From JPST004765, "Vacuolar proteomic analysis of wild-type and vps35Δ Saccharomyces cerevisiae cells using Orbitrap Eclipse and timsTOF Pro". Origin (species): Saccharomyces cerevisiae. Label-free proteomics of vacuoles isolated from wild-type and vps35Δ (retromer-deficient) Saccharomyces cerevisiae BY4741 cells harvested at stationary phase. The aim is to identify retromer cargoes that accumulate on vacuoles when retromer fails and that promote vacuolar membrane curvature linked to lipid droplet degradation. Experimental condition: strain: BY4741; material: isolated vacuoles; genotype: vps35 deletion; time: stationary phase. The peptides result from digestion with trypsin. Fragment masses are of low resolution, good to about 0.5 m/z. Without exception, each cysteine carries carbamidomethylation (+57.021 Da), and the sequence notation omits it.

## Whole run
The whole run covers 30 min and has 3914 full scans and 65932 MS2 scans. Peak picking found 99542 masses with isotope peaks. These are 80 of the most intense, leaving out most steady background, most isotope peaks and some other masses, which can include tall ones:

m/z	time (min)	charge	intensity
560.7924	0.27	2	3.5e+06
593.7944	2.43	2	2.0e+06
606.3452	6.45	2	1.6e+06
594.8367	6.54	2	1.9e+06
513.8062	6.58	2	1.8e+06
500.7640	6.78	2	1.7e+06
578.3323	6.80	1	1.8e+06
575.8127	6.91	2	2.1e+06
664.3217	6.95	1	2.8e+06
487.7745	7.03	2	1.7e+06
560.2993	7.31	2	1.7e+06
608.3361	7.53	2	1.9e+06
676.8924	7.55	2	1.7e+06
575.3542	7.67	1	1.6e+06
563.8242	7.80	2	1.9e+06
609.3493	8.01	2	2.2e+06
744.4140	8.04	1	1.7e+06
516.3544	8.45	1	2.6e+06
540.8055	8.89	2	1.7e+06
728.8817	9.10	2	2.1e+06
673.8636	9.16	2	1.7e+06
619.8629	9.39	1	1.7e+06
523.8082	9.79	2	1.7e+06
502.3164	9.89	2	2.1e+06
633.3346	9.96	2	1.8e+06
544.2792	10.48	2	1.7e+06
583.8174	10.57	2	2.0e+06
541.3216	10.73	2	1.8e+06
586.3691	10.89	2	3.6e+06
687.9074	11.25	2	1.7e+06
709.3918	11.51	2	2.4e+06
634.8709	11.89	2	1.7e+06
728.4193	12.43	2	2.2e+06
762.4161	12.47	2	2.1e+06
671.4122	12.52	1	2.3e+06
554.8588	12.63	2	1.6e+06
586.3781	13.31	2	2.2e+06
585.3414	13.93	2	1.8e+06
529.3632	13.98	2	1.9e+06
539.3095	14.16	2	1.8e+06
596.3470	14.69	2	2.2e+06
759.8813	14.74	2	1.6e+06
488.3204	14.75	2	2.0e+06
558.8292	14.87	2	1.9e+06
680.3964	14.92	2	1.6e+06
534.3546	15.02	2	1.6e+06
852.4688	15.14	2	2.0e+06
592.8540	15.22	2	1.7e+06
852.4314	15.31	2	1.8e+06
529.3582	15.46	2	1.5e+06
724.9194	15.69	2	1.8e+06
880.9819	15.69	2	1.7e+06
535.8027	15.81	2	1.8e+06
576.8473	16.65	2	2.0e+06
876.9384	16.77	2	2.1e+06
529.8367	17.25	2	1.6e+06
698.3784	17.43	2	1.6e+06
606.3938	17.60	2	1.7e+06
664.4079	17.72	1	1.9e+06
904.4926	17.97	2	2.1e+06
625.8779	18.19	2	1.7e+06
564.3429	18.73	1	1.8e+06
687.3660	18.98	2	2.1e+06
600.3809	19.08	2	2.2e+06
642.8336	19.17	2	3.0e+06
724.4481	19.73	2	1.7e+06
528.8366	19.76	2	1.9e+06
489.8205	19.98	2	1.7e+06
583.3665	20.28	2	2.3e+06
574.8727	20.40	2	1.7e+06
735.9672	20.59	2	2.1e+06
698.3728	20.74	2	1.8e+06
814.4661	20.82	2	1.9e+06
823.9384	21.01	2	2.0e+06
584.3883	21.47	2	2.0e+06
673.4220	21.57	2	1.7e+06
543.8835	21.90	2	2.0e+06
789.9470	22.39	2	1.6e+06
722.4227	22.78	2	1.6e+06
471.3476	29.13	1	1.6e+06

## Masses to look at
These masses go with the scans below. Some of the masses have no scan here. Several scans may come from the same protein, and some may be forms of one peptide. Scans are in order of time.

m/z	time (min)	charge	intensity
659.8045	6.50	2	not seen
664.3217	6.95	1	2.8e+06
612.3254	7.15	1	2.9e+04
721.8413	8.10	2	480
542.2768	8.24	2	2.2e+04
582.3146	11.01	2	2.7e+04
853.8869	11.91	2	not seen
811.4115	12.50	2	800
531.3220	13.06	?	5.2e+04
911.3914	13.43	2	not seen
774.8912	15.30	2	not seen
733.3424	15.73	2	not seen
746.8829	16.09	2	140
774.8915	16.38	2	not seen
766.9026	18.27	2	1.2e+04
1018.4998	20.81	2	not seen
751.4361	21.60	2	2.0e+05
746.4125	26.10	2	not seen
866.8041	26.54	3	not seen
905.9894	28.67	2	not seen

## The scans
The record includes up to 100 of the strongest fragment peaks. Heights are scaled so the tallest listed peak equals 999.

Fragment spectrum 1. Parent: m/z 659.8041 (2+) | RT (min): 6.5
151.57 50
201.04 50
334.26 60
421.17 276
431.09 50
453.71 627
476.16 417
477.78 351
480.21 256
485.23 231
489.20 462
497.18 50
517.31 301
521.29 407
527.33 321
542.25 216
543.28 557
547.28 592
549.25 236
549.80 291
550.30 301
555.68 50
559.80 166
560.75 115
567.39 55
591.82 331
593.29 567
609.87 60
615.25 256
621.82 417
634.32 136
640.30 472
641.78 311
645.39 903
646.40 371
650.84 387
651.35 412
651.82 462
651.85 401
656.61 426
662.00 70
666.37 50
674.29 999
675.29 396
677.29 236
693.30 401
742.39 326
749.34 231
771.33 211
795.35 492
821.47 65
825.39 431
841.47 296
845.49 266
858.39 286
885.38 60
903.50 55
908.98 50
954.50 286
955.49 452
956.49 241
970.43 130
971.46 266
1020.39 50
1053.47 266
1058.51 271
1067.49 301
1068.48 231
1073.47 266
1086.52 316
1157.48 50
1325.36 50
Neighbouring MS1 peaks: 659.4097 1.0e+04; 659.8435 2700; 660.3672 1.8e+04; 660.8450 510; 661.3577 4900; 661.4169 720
Best match: unassigned

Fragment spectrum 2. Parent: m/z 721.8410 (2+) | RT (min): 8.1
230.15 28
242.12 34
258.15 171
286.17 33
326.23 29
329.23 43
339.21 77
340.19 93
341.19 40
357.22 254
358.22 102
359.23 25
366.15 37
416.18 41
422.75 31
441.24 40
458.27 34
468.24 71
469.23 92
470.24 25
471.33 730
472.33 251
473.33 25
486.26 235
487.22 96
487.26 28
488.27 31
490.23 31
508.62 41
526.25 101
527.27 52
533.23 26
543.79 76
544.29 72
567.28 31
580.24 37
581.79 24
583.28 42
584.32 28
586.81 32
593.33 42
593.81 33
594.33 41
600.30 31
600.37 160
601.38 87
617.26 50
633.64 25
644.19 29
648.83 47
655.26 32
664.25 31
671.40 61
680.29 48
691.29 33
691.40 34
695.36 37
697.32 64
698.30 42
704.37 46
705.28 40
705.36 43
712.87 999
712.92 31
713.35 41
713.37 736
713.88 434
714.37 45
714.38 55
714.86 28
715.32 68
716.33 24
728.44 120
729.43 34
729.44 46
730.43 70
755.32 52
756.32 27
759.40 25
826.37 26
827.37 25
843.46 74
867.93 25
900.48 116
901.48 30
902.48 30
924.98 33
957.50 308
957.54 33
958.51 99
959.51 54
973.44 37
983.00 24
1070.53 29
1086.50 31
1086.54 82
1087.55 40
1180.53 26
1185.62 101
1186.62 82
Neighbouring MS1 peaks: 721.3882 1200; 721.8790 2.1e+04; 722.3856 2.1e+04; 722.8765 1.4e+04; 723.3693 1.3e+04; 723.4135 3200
Best match: QEVEGGDGAEPQVK
ID confidence: 99%
Peak labels: a2 at 230.15 | b2 at 258.15 | a3 at 329.23 | b3-H2O at 339.21 | b3-NH3 at 340.19 | b3 at 357.22 | a4 at 458.27 | b4-H2O at 468.24 | b4-NH3 at 469.23 | b4-NH3+i at 470.24 | y4 at 471.33 | y4+i at 472.33 | b4 at 486.26 | b4+i at 487.22 | b5-NH3 at 526.25 | b6-NH3 at 583.28 | y5 or b6 at 600.37 | y6 at 671.40 | b7-H2O at 697.32 | precursor-H2O^2 at 712.87 | b7 at 715.32 | b7+i at 716.33 | y7 at 728.44 | y7+i at 729.43 | b8-NH3 at 755.32 | b8-NH3+i at 756.32 | y9 at 900.48 | y9+i at 901.48 | y10 at 957.50 | y11 at 1086.54 | y11+i at 1087.55 | b12-NH3 at 1180.53 | y12 at 1185.62 | y12+i at 1186.62

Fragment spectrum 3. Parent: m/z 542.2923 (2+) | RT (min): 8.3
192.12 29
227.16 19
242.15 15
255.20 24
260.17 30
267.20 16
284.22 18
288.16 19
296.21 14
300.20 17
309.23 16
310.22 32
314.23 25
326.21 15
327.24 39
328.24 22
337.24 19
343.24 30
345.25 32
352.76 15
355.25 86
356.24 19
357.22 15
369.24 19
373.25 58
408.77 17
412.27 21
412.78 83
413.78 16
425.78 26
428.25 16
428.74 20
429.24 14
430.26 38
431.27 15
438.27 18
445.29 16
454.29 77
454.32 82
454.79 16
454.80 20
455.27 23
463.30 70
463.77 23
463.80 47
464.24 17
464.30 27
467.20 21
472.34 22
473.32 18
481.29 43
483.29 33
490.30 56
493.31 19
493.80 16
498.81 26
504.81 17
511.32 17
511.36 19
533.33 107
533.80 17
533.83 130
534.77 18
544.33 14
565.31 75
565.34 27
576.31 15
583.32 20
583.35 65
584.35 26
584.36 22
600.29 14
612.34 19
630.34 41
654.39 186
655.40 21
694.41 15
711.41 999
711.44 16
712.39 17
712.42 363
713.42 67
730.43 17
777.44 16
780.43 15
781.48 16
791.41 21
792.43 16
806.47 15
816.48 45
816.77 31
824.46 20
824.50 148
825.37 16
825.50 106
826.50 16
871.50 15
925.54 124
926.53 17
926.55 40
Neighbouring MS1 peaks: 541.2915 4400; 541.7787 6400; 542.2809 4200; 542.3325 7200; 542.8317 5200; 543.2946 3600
Best match: SATLGAEVAHK
ID confidence: 99%
Peak labels: b3 at 260.17 | a4 at 345.25 | y3 or b4-H2O at 355.25 | b4 at 373.25 | b5-H2O at 412.27 | y8^2 at 412.78 | b5 at 430.26 | b5+i at 431.27 | y4 at 454.32 | y9^2 at 463.30 | b6-H2O at 483.29 | y10^2 at 498.81 | precursor-H2O^2 at 533.33 | y5-H2O at 565.31 | y5 at 583.35 | y5+i at 584.35 | b7 at 630.34 | y6 at 654.39 | y6+i at 655.40 | y7 at 711.41 | y8 at 824.50 | y8+i at 825.37 | y9 at 925.54 | y9+i at 926.53

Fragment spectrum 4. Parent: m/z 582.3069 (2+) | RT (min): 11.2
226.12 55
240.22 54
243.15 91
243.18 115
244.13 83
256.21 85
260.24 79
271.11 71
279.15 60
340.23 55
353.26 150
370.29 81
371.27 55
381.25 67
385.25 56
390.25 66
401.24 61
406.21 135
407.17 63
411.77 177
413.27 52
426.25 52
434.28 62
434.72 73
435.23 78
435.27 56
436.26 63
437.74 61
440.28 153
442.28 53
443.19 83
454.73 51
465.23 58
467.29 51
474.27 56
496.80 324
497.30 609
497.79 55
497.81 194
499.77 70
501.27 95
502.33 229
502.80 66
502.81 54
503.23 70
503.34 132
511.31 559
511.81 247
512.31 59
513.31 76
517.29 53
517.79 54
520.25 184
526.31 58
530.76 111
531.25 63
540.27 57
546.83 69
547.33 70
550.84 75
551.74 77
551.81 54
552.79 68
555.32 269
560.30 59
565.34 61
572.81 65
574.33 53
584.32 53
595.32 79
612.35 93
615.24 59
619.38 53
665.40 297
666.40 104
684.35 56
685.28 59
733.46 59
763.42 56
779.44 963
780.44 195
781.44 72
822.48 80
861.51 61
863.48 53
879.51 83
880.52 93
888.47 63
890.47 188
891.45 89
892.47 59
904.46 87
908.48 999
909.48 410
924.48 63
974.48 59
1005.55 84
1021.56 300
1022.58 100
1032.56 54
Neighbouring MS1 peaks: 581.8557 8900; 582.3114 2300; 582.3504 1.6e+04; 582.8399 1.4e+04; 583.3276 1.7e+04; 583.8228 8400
Best match: AAIENYNQLK
ID confidence: 99%
Peak labels: y2-NH3 at 243.18 | b3 at 256.21 | y2 at 260.24 | y3-H2O at 370.29 | b4 at 385.25 | y4 at 502.33 | y8^2 at 511.31 | y5 at 665.40 | y5+i at 666.40 | y6 at 779.44 | y6+i at 780.44 | y7-H2O at 890.47 | b8 at 904.46 | y7 at 908.48 | y7+i at 909.48 | y8 at 1021.56 | y8+i at 1022.58

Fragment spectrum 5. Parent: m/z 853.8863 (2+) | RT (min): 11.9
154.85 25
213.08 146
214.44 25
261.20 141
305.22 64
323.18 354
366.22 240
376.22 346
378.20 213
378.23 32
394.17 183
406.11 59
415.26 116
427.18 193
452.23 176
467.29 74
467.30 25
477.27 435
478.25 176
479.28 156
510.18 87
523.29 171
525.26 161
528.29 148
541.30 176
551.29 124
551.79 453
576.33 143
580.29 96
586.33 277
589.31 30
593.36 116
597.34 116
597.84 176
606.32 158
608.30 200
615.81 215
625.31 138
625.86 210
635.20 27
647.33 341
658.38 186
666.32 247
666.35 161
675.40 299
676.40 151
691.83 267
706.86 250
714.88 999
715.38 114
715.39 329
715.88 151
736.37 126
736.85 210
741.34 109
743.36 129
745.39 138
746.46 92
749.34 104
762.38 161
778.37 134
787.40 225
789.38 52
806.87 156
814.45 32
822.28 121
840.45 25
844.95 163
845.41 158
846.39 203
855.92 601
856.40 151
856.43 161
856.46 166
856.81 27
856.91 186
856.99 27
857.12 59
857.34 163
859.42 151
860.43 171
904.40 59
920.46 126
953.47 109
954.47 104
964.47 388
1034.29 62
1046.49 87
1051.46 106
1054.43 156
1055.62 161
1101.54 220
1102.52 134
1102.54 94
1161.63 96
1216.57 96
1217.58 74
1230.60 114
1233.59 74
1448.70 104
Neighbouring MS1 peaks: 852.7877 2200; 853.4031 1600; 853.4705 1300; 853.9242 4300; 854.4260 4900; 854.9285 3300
Best match: YDVIDHCEVVTDNK
ID confidence: 99%
Peak labels: y2 at 261.20 | y3 at 376.22 | b3 at 378.20 | y4 at 477.27 | y4+i at 478.25 | y9^2 at 551.29 | y5 at 576.33 | b5-NH3 at 589.31 | b5 at 606.32 | y6-NH3 at 658.38 | y6 at 675.40 | y6+i at 676.40 | y12^2 at 714.88 | a6 at 715.38 | b6 at 743.36 | y7-NH3 at 787.40 | precursor-H2O^2 at 844.95 | y8 at 964.47 | y9 at 1101.54 | y9+i at 1102.52 | y10 at 1216.57 | y10+i at 1217.58 | b10 at 1230.60

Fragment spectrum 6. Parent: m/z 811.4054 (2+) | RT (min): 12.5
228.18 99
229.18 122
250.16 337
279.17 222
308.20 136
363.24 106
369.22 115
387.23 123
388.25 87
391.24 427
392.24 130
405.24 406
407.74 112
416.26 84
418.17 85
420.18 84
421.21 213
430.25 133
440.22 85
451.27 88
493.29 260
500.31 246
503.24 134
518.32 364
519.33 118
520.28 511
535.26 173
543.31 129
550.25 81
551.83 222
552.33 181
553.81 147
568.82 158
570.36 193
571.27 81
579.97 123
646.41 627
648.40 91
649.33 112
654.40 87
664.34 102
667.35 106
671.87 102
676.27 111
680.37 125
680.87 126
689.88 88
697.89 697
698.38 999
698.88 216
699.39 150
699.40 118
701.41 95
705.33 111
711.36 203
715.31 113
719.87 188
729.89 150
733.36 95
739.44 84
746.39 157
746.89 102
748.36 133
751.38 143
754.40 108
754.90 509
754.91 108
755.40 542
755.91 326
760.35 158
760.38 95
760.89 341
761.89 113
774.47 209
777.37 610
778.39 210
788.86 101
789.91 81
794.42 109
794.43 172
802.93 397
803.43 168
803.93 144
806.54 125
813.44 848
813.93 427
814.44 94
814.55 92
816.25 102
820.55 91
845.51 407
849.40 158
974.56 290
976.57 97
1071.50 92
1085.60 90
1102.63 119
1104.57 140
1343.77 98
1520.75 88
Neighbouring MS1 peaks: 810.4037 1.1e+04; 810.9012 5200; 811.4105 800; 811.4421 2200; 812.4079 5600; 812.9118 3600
Best match: INYEQEAQKLEEK
ID confidence: 99%
Peak labels: b2 at 228.18 | a3 at 363.24 | y3-H2O at 387.23 | b3 at 391.24 | b3+i at 392.24 | y3 at 405.24 | y4-H2O at 500.31 | b4-NH3 at 503.24 | y4 at 518.32 | y4+i at 519.33 | b4 at 520.28 | y9^2 at 551.83 | y5 at 646.41 | b5 at 648.40 | y11^2 at 697.89 | y12^2 at 754.90 | b6-NH3 at 760.35 | y6 at 774.47 | b6 at 777.37 | b6+i at 778.39 | y7 at 845.51 | y8 at 974.56 | b8 at 976.57 | y9-NH3 at 1085.60 | y9 at 1102.63 | b9 at 1104.57

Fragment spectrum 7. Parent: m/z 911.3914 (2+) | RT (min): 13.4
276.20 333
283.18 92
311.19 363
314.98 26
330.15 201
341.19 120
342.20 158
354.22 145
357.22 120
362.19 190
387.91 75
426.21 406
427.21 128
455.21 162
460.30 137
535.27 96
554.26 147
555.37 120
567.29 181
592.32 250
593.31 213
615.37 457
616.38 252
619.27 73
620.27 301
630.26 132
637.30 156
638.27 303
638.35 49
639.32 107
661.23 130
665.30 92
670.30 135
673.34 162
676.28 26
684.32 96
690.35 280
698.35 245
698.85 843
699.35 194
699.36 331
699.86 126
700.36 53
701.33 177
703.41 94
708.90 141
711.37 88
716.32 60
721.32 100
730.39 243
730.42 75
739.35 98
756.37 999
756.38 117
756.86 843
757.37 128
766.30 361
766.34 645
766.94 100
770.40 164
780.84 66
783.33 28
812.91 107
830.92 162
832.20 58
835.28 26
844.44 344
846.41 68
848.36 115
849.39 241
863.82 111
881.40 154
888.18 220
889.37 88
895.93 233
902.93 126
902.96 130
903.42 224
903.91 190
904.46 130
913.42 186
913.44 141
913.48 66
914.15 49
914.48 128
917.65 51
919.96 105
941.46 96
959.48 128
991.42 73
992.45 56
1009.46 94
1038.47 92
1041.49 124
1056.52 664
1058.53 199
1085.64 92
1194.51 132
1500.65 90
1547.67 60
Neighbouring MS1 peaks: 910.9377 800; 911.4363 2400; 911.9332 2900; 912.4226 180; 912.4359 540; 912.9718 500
Best match: FYDPDQPN[Deamidated]NDPIEEK
ID confidence: 85%
Alternative assignments: FYDPDQPNN[Deamidated]DPIEEK (15%)
The peaks do not settle the modification site.
Peak labels (best match): y2 at 276.20 | a2 at 283.18 | b2 at 311.19 | b3 at 426.21 | b3+i at 427.21 | y5 at 615.37 | b5-H2O at 620.27 | b5 at 638.27 | y12^2 at 698.85 | y6 at 730.39 | y13^2 at 756.37 | b6 at 766.34 | y7 at 844.44 | b7-NH3 at 846.41 | y8-H2O at 941.46 | y8 at 959.48 | y9-H2O at 1038.47 | y9 at 1056.52

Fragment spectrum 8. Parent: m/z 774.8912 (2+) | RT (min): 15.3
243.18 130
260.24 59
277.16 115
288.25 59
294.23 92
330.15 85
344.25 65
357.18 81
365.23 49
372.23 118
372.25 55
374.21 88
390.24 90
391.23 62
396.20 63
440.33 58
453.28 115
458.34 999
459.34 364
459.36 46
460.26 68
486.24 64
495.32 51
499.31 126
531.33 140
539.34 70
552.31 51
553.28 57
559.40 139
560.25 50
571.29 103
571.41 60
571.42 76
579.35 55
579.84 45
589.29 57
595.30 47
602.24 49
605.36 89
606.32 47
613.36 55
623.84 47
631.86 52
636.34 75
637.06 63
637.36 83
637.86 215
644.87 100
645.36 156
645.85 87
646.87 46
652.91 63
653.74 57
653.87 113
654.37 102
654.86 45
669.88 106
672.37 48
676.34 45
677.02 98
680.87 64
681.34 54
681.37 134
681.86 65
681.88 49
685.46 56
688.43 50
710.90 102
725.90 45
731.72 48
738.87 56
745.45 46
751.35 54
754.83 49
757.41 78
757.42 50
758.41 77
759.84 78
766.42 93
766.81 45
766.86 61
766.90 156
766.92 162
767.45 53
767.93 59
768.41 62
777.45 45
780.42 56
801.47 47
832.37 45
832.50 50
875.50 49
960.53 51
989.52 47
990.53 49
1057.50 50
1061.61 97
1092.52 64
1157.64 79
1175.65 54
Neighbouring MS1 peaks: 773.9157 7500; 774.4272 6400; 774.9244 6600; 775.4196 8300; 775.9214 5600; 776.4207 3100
Best match: EIMNTQM[Oxidation]NIPTLK
ID confidence: 99%
Peak labels: b2 at 243.18 | y2 at 260.24 | y3-NH3 at 344.25 | b3 at 374.21 | y4-H2O at 440.33 | y4 at 458.34 | y4+i at 459.34 | y9^2 at 531.33 | b5-H2O or y5 at 571.29 | b5 at 589.29 | y11^2 at 653.87 | y6 at 685.46 | y7 at 832.50 | y9 at 1061.61 | y10-H2O at 1157.64 | y10 at 1175.65

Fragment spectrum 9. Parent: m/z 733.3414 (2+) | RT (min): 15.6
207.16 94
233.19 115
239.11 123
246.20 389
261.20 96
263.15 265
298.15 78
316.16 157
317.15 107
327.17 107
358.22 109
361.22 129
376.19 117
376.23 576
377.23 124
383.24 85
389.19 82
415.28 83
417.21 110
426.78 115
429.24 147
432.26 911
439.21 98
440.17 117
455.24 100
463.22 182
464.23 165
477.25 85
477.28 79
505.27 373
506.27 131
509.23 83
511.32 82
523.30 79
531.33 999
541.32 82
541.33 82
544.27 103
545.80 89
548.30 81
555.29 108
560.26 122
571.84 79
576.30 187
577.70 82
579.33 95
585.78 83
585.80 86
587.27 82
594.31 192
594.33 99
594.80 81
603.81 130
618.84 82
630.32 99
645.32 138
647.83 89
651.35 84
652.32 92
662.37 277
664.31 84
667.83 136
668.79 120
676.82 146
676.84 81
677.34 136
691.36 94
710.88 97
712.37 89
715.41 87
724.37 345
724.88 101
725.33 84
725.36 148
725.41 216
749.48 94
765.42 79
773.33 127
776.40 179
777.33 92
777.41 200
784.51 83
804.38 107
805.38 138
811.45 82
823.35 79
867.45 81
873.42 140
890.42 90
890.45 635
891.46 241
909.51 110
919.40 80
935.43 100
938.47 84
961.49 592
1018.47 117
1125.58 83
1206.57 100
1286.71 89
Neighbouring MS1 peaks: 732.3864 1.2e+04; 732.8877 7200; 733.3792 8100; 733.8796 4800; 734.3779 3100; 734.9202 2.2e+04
Best match: LFDEANNMVADAR
ID confidence: 99%
Peak labels: a2 at 233.19 | y2 at 246.20 | b2 at 261.20 | b3-H2O at 358.22 | y3 at 361.22 | b3 at 376.23 | b3+i at 377.23 | y4-NH3 at 415.28 | y4 at 432.26 | a4 at 477.25 | b4 at 505.27 | b4+i at 506.27 | y5 at 531.33 | y10^2 at 545.80 | a5 at 548.30 | b5 at 576.30 | y6-NH3 at 645.32 | y6 at 662.37 | y12^2 at 676.82 | precursor-H2O^2 at 724.37 | y7 at 776.40 | y7+i at 777.33 | b7 at 804.38 | y8-NH3 at 873.42 | y8 at 890.45 | y8+i at 891.46 | b8 at 935.43 | y9 at 961.49

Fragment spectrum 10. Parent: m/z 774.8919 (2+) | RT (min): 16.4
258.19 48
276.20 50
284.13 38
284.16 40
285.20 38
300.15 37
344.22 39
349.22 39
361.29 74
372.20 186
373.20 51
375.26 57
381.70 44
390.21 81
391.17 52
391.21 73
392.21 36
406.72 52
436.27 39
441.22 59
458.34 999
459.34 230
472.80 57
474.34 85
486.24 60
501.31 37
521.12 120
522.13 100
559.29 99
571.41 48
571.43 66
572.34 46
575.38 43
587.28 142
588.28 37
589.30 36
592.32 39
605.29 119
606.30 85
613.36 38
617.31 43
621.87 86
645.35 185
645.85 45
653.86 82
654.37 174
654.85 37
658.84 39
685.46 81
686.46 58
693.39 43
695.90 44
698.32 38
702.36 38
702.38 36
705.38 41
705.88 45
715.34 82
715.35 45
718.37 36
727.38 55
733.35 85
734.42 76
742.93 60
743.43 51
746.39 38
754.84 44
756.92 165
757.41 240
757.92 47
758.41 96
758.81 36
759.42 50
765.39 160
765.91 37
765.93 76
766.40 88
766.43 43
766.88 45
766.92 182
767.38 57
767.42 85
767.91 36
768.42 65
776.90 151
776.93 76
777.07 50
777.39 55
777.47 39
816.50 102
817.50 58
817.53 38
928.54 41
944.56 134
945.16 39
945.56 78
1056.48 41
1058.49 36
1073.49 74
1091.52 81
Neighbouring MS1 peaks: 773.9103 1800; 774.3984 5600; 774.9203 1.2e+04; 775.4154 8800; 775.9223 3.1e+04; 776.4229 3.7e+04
Same precursor as scan 8. A modification may sit on another residue here, which would move the fragments between the two sites. Recurring here: scan 8's y4, y6 and y11^2.
Best match: EIM[Oxidation]NTQMNIPTLK
ID confidence: 99%
Peak labels: y3-NH3 at 344.22 | y3 at 361.29 | b3-H2O at 372.20 | b3-H2O+i at 373.20 | b3 at 390.21 | y4 at 458.34 | y4+i at 459.34 | b4-H2O at 486.24 | y5 at 571.43 | b5-H2O at 587.28 | b5 at 605.29 | y11^2 at 653.86 | y6 at 685.46 | b6-H2O at 715.34 | b6 at 733.35 | y7 at 816.50 | y7+i at 817.50 | y8 at 944.56 | b9-H2O at 1073.49 | b9 at 1091.52

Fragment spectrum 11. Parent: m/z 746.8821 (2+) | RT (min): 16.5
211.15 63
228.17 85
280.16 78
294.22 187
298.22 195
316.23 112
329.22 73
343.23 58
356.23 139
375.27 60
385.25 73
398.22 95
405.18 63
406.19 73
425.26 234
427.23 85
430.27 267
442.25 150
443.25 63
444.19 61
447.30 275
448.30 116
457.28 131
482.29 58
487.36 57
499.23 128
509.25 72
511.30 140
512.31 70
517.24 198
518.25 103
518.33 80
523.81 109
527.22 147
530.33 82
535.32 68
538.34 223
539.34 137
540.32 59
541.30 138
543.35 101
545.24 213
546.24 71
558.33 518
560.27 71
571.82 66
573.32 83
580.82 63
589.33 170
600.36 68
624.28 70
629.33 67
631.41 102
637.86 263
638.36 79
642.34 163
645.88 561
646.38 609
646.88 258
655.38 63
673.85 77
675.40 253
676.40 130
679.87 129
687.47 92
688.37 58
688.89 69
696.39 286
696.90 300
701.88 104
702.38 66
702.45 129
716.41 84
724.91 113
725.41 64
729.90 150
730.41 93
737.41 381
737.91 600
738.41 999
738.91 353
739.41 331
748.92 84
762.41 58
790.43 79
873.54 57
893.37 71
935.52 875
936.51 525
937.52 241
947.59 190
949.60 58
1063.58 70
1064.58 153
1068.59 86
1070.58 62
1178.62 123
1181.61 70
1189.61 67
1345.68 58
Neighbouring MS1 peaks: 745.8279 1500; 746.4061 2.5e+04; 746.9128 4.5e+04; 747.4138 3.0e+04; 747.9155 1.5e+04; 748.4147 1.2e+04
Best match: TTLNQPYHLMFK
ID confidence: 99%
Peak labels: y2 at 294.22 | b3-H2O at 298.22 | b3 at 316.23 | y3 at 425.26 | b4 at 430.27 | a5 at 530.33 | y4 at 538.34 | b5-NH3 at 541.30 | b5 at 558.33 | y9^2 at 589.33 | b6-NH3 at 638.36 | y10^2 at 645.88 | b6 at 655.38 | y5 at 675.40 | y5+i at 676.40 | y11^2 at 696.39 | precursor-H2O^2 at 737.91 | a7 at 790.43 | y7 at 935.52 | y7+i at 936.51 | y8 at 1063.58 | b9 at 1068.59 | b10-H2O at 1181.61

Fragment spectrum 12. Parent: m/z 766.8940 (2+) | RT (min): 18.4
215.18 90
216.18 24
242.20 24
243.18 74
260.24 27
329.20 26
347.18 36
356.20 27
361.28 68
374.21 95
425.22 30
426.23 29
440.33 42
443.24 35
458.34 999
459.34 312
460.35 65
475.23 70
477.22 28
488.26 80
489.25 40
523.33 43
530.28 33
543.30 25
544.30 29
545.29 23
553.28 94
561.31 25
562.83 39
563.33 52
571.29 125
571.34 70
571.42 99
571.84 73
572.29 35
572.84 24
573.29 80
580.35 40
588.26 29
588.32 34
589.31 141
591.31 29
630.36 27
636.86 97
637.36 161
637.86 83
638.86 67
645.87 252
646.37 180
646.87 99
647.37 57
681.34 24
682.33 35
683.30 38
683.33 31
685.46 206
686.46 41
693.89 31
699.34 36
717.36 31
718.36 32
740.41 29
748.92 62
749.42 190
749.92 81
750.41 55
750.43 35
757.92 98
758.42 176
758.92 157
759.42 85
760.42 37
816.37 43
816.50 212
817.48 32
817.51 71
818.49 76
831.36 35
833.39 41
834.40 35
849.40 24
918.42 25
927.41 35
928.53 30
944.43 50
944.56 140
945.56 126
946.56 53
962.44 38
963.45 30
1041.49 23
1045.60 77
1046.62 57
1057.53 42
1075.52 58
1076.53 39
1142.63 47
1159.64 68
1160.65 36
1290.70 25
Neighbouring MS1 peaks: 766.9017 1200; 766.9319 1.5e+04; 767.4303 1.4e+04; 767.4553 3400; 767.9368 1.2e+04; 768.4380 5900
Relative to scan 8, this peptide measures about 15.99 Da lighter. The peaks in common include scan 8's b3, b5, y2, y4 and y6. Shifted by that mass, divided by the ion's charge: scan 8's y7 to 816.50, y9 to 1045.60, y10 to 1159.64, y11^2 to 645.87.
Best match: EIMNTQMNIPTLK
ID confidence: 99%
Peak labels: a2 at 215.18 | y2-H2O at 242.20 | y2 at 260.24 | b3-H2O at 356.20 | y3 at 361.28 | b3 at 374.21 | y4-H2O at 440.33 | y4 at 458.34 | y4+i at 459.34 | b4 at 488.26 | a5 at 561.31 | y5 at 571.42 | b5 at 589.31 | y11-H2O^2 at 636.86 | y11^2 at 645.87 | y6 at 685.46 | y6+i at 686.46 | b6-H2O at 699.34 | b6 at 717.36 | precursor-H2O^2 at 757.92 | y7 at 816.50 | y7+i at 817.48 | b7-NH3 at 831.36 | b8-H2O at 944.43 | y8 at 944.56 | b8 at 962.44 | y9 at 1045.60 | y9+i at 1046.62 | b9-H2O at 1057.53 | b9 at 1075.52 | b9+i at 1076.53 | y10-NH3 at 1142.63 | y10 at 1159.64 | y10+i at 1160.65 | y11 at 1290.70

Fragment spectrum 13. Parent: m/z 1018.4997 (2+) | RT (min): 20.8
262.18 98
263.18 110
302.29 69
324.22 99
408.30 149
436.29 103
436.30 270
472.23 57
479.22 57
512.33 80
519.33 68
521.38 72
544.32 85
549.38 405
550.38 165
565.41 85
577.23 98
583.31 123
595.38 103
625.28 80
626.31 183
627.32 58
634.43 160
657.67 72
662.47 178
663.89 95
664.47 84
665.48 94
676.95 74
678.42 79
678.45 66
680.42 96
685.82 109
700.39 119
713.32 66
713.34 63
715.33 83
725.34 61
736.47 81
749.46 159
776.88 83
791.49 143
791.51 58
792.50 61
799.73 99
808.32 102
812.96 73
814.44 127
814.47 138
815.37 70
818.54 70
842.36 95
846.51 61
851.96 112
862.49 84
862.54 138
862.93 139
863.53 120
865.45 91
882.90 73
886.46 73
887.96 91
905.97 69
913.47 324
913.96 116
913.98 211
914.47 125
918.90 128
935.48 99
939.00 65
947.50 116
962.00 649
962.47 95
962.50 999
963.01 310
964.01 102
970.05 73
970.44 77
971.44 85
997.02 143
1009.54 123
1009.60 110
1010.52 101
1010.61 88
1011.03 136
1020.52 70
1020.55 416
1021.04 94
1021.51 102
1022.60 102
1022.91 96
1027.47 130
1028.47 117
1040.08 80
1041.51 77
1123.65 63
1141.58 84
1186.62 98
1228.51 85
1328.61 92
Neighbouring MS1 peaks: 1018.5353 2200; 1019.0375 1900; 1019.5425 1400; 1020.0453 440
Best match: LPPQIIEAFGGAESSNYDK
ID confidence: 99%
Peak labels: y2 at 262.18 | a4 at 408.30 | b4 at 436.30 | a5 at 521.38 | b5 at 549.38 | b5+i at 550.38 | y5 at 626.31 | y5+i at 627.32 | a6 at 634.43 | b6 at 662.47 | y6 at 713.32 | b7 at 791.49 | y7 at 842.36 | b8 at 862.54 | y8 at 913.47 | y18^2 at 962.00 | y9 at 970.44 | y10 at 1027.47 | b11 at 1123.65 | y12-NH3 at 1228.51

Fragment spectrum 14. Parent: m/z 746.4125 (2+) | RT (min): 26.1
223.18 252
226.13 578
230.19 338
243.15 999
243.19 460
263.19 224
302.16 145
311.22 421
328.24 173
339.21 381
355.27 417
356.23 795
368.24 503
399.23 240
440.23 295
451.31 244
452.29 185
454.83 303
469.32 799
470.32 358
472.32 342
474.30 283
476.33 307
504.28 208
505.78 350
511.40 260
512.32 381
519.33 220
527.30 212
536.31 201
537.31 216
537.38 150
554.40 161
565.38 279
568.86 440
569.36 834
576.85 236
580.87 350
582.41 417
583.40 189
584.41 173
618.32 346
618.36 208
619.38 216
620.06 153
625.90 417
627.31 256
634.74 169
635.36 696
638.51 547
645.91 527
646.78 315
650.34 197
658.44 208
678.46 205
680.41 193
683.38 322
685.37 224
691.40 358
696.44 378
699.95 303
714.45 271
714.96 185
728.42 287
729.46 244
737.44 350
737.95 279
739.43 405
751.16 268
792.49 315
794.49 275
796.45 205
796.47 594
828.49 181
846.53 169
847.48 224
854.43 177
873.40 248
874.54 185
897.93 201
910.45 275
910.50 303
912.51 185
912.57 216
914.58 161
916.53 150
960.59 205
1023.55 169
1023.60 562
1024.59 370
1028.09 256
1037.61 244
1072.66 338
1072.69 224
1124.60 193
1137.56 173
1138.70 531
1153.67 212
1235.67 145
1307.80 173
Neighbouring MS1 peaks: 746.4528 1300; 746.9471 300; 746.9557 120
Best match: NAGLILNLFELM[Oxidation]K
ID confidence: 99%
Peak labels: b3-NH3 at 226.13 | b3 at 243.15 | a4 at 328.24 | b4-NH3 at 339.21 | b4 at 356.23 | b5-H2O at 451.31 | b5 at 469.32 | y8^2 at 512.32 | y4-NH3 at 519.33 | y4 at 536.31 | a6 at 554.40 | b6-NH3 at 565.38 | y9^2 at 568.86 | b6 at 582.41 | b6+i at 583.40 | b7-H2O at 678.46 | y5 at 683.38 | b7 at 696.44 | precursor-H2O^2 at 737.44 | y6 at 796.47 | y7 at 910.50 | y8 at 1023.60 | y8+i at 1024.59

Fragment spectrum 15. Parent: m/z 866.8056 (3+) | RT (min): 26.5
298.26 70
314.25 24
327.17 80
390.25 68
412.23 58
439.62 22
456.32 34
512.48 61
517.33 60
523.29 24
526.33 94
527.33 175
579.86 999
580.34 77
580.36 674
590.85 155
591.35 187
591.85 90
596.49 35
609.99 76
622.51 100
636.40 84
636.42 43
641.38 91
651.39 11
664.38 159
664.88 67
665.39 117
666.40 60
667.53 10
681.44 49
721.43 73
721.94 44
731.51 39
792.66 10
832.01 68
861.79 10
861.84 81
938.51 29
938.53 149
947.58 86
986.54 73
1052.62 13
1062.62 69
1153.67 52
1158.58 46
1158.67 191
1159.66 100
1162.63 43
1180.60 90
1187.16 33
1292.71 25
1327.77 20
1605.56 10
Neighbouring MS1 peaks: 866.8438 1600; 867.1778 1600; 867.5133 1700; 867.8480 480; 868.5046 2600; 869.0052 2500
Best match: ILATGPQEGAIEFIPNDTLASILSK
ID confidence: 90%
Peak labels: b3 at 298.26 | b5 at 456.32 | b11^2 at 526.33 | y11^2 at 579.86 | b12^2 at 590.85 | y12^2 at 636.40 | b13^2 or b7-NH3 at 664.38 | b7 at 681.44 | y7 at 731.51 | b10 at 938.53 | y9 at 947.58 | y11 at 1158.67 | y11+i at 1159.66 | b12-H2O at 1162.63 | b12 at 1180.60 | b13 at 1327.77

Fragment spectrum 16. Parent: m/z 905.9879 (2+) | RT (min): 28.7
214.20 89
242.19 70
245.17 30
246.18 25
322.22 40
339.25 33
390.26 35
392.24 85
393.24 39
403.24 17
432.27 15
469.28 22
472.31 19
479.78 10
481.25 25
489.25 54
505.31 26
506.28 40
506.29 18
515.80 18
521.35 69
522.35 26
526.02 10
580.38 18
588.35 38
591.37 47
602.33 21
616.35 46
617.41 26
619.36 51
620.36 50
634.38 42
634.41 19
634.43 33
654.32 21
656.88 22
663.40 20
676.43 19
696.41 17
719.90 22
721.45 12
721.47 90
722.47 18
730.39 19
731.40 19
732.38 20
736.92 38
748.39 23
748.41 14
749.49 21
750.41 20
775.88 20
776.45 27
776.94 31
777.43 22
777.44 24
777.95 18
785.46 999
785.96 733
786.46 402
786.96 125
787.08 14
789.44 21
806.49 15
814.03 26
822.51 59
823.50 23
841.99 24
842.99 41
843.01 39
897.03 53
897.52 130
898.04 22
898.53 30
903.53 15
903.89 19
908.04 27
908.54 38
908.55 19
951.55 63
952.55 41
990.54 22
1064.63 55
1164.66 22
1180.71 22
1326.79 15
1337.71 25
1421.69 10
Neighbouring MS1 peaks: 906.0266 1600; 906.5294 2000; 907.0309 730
Best match: QIPFFNLETSIFNLK
ID confidence: 99%
Peak labels: a2 at 214.20 | b3-NH3 at 322.22 | b3 at 339.25 | b4-NH3 at 469.28 | y4 at 521.35 | y4+i at 522.35 | b5-NH3 at 616.35 | y5 at 634.38 | y11^2 at 663.40 | y6 at 721.47 | y6+i at 722.47 | b6-NH3 at 730.39 | y12^2 at 736.92 | y13^2 at 785.46 | y7 at 822.51 | y7+i at 823.50 | y14^2 at 841.99 | precursor-H2O^2 at 897.03 | y8 at 951.55 | y8+i at 952.55 | y9 at 1064.63

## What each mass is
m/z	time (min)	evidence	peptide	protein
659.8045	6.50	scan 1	no label	-
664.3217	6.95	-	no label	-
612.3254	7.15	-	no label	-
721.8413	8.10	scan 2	QEVEGGDGAEPQVK	RSC8
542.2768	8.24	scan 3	SATLGAEVAHK	RSC8
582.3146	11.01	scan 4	AAIENYNQLK	SEC2
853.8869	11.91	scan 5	YDVIDHCEVVTDNK	VPS34
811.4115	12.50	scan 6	INYEQEAQKLEEK	RSC8
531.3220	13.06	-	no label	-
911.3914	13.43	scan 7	FYDPDQPN[Deamidated]NDPIEEK (site uncertain)	VPS34
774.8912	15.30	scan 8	EIMNTQM[Oxidation]NIPTLK	VPS34
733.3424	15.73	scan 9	LFDEANNMVADAR	SEC2
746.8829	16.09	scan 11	TTLNQPYHLMFK	VPS34
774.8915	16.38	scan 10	EIM[Oxidation]NTQMNIPTLK	VPS34
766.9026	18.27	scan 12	EIMNTQMNIPTLK	VPS34
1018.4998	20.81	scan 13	LPPQIIEAFGGAESSNYDK	VPS34
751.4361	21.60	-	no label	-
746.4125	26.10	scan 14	NAGLILNLFELM[Oxidation]K	VPS34
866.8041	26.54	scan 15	ILATGPQEGAIEFIPNDTLASILSK	VPS34
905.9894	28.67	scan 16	QIPFFNLETSIFNLK	VPS34

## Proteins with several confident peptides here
- Scans 2, 3 and 6: 3 peptides of Chromatin structure-remodeling complex protein RSC8 (RSC8, P43609). These scans cover residues 44-54, 56-68 and 208-221 of its 557 residues.
- Scans 4 and 9: 2 peptides of Rab guanine nucleotide exchange factor SEC2 (SEC2, P17065). These scans cover residues 47-56 and 108-120 of its 759 residues.
- Scans 5, 7, 8, 10, 11, 12, 13, 14, 15 and 16: 8 peptides of Phosphatidylinositol 3-kinase VPS34 (VPS34, P22543). These scans cover residues 119-133, 148-161, 221-233, 266-280, 613-624, 660-684, 767-785 and 800-812 of its 875 residues.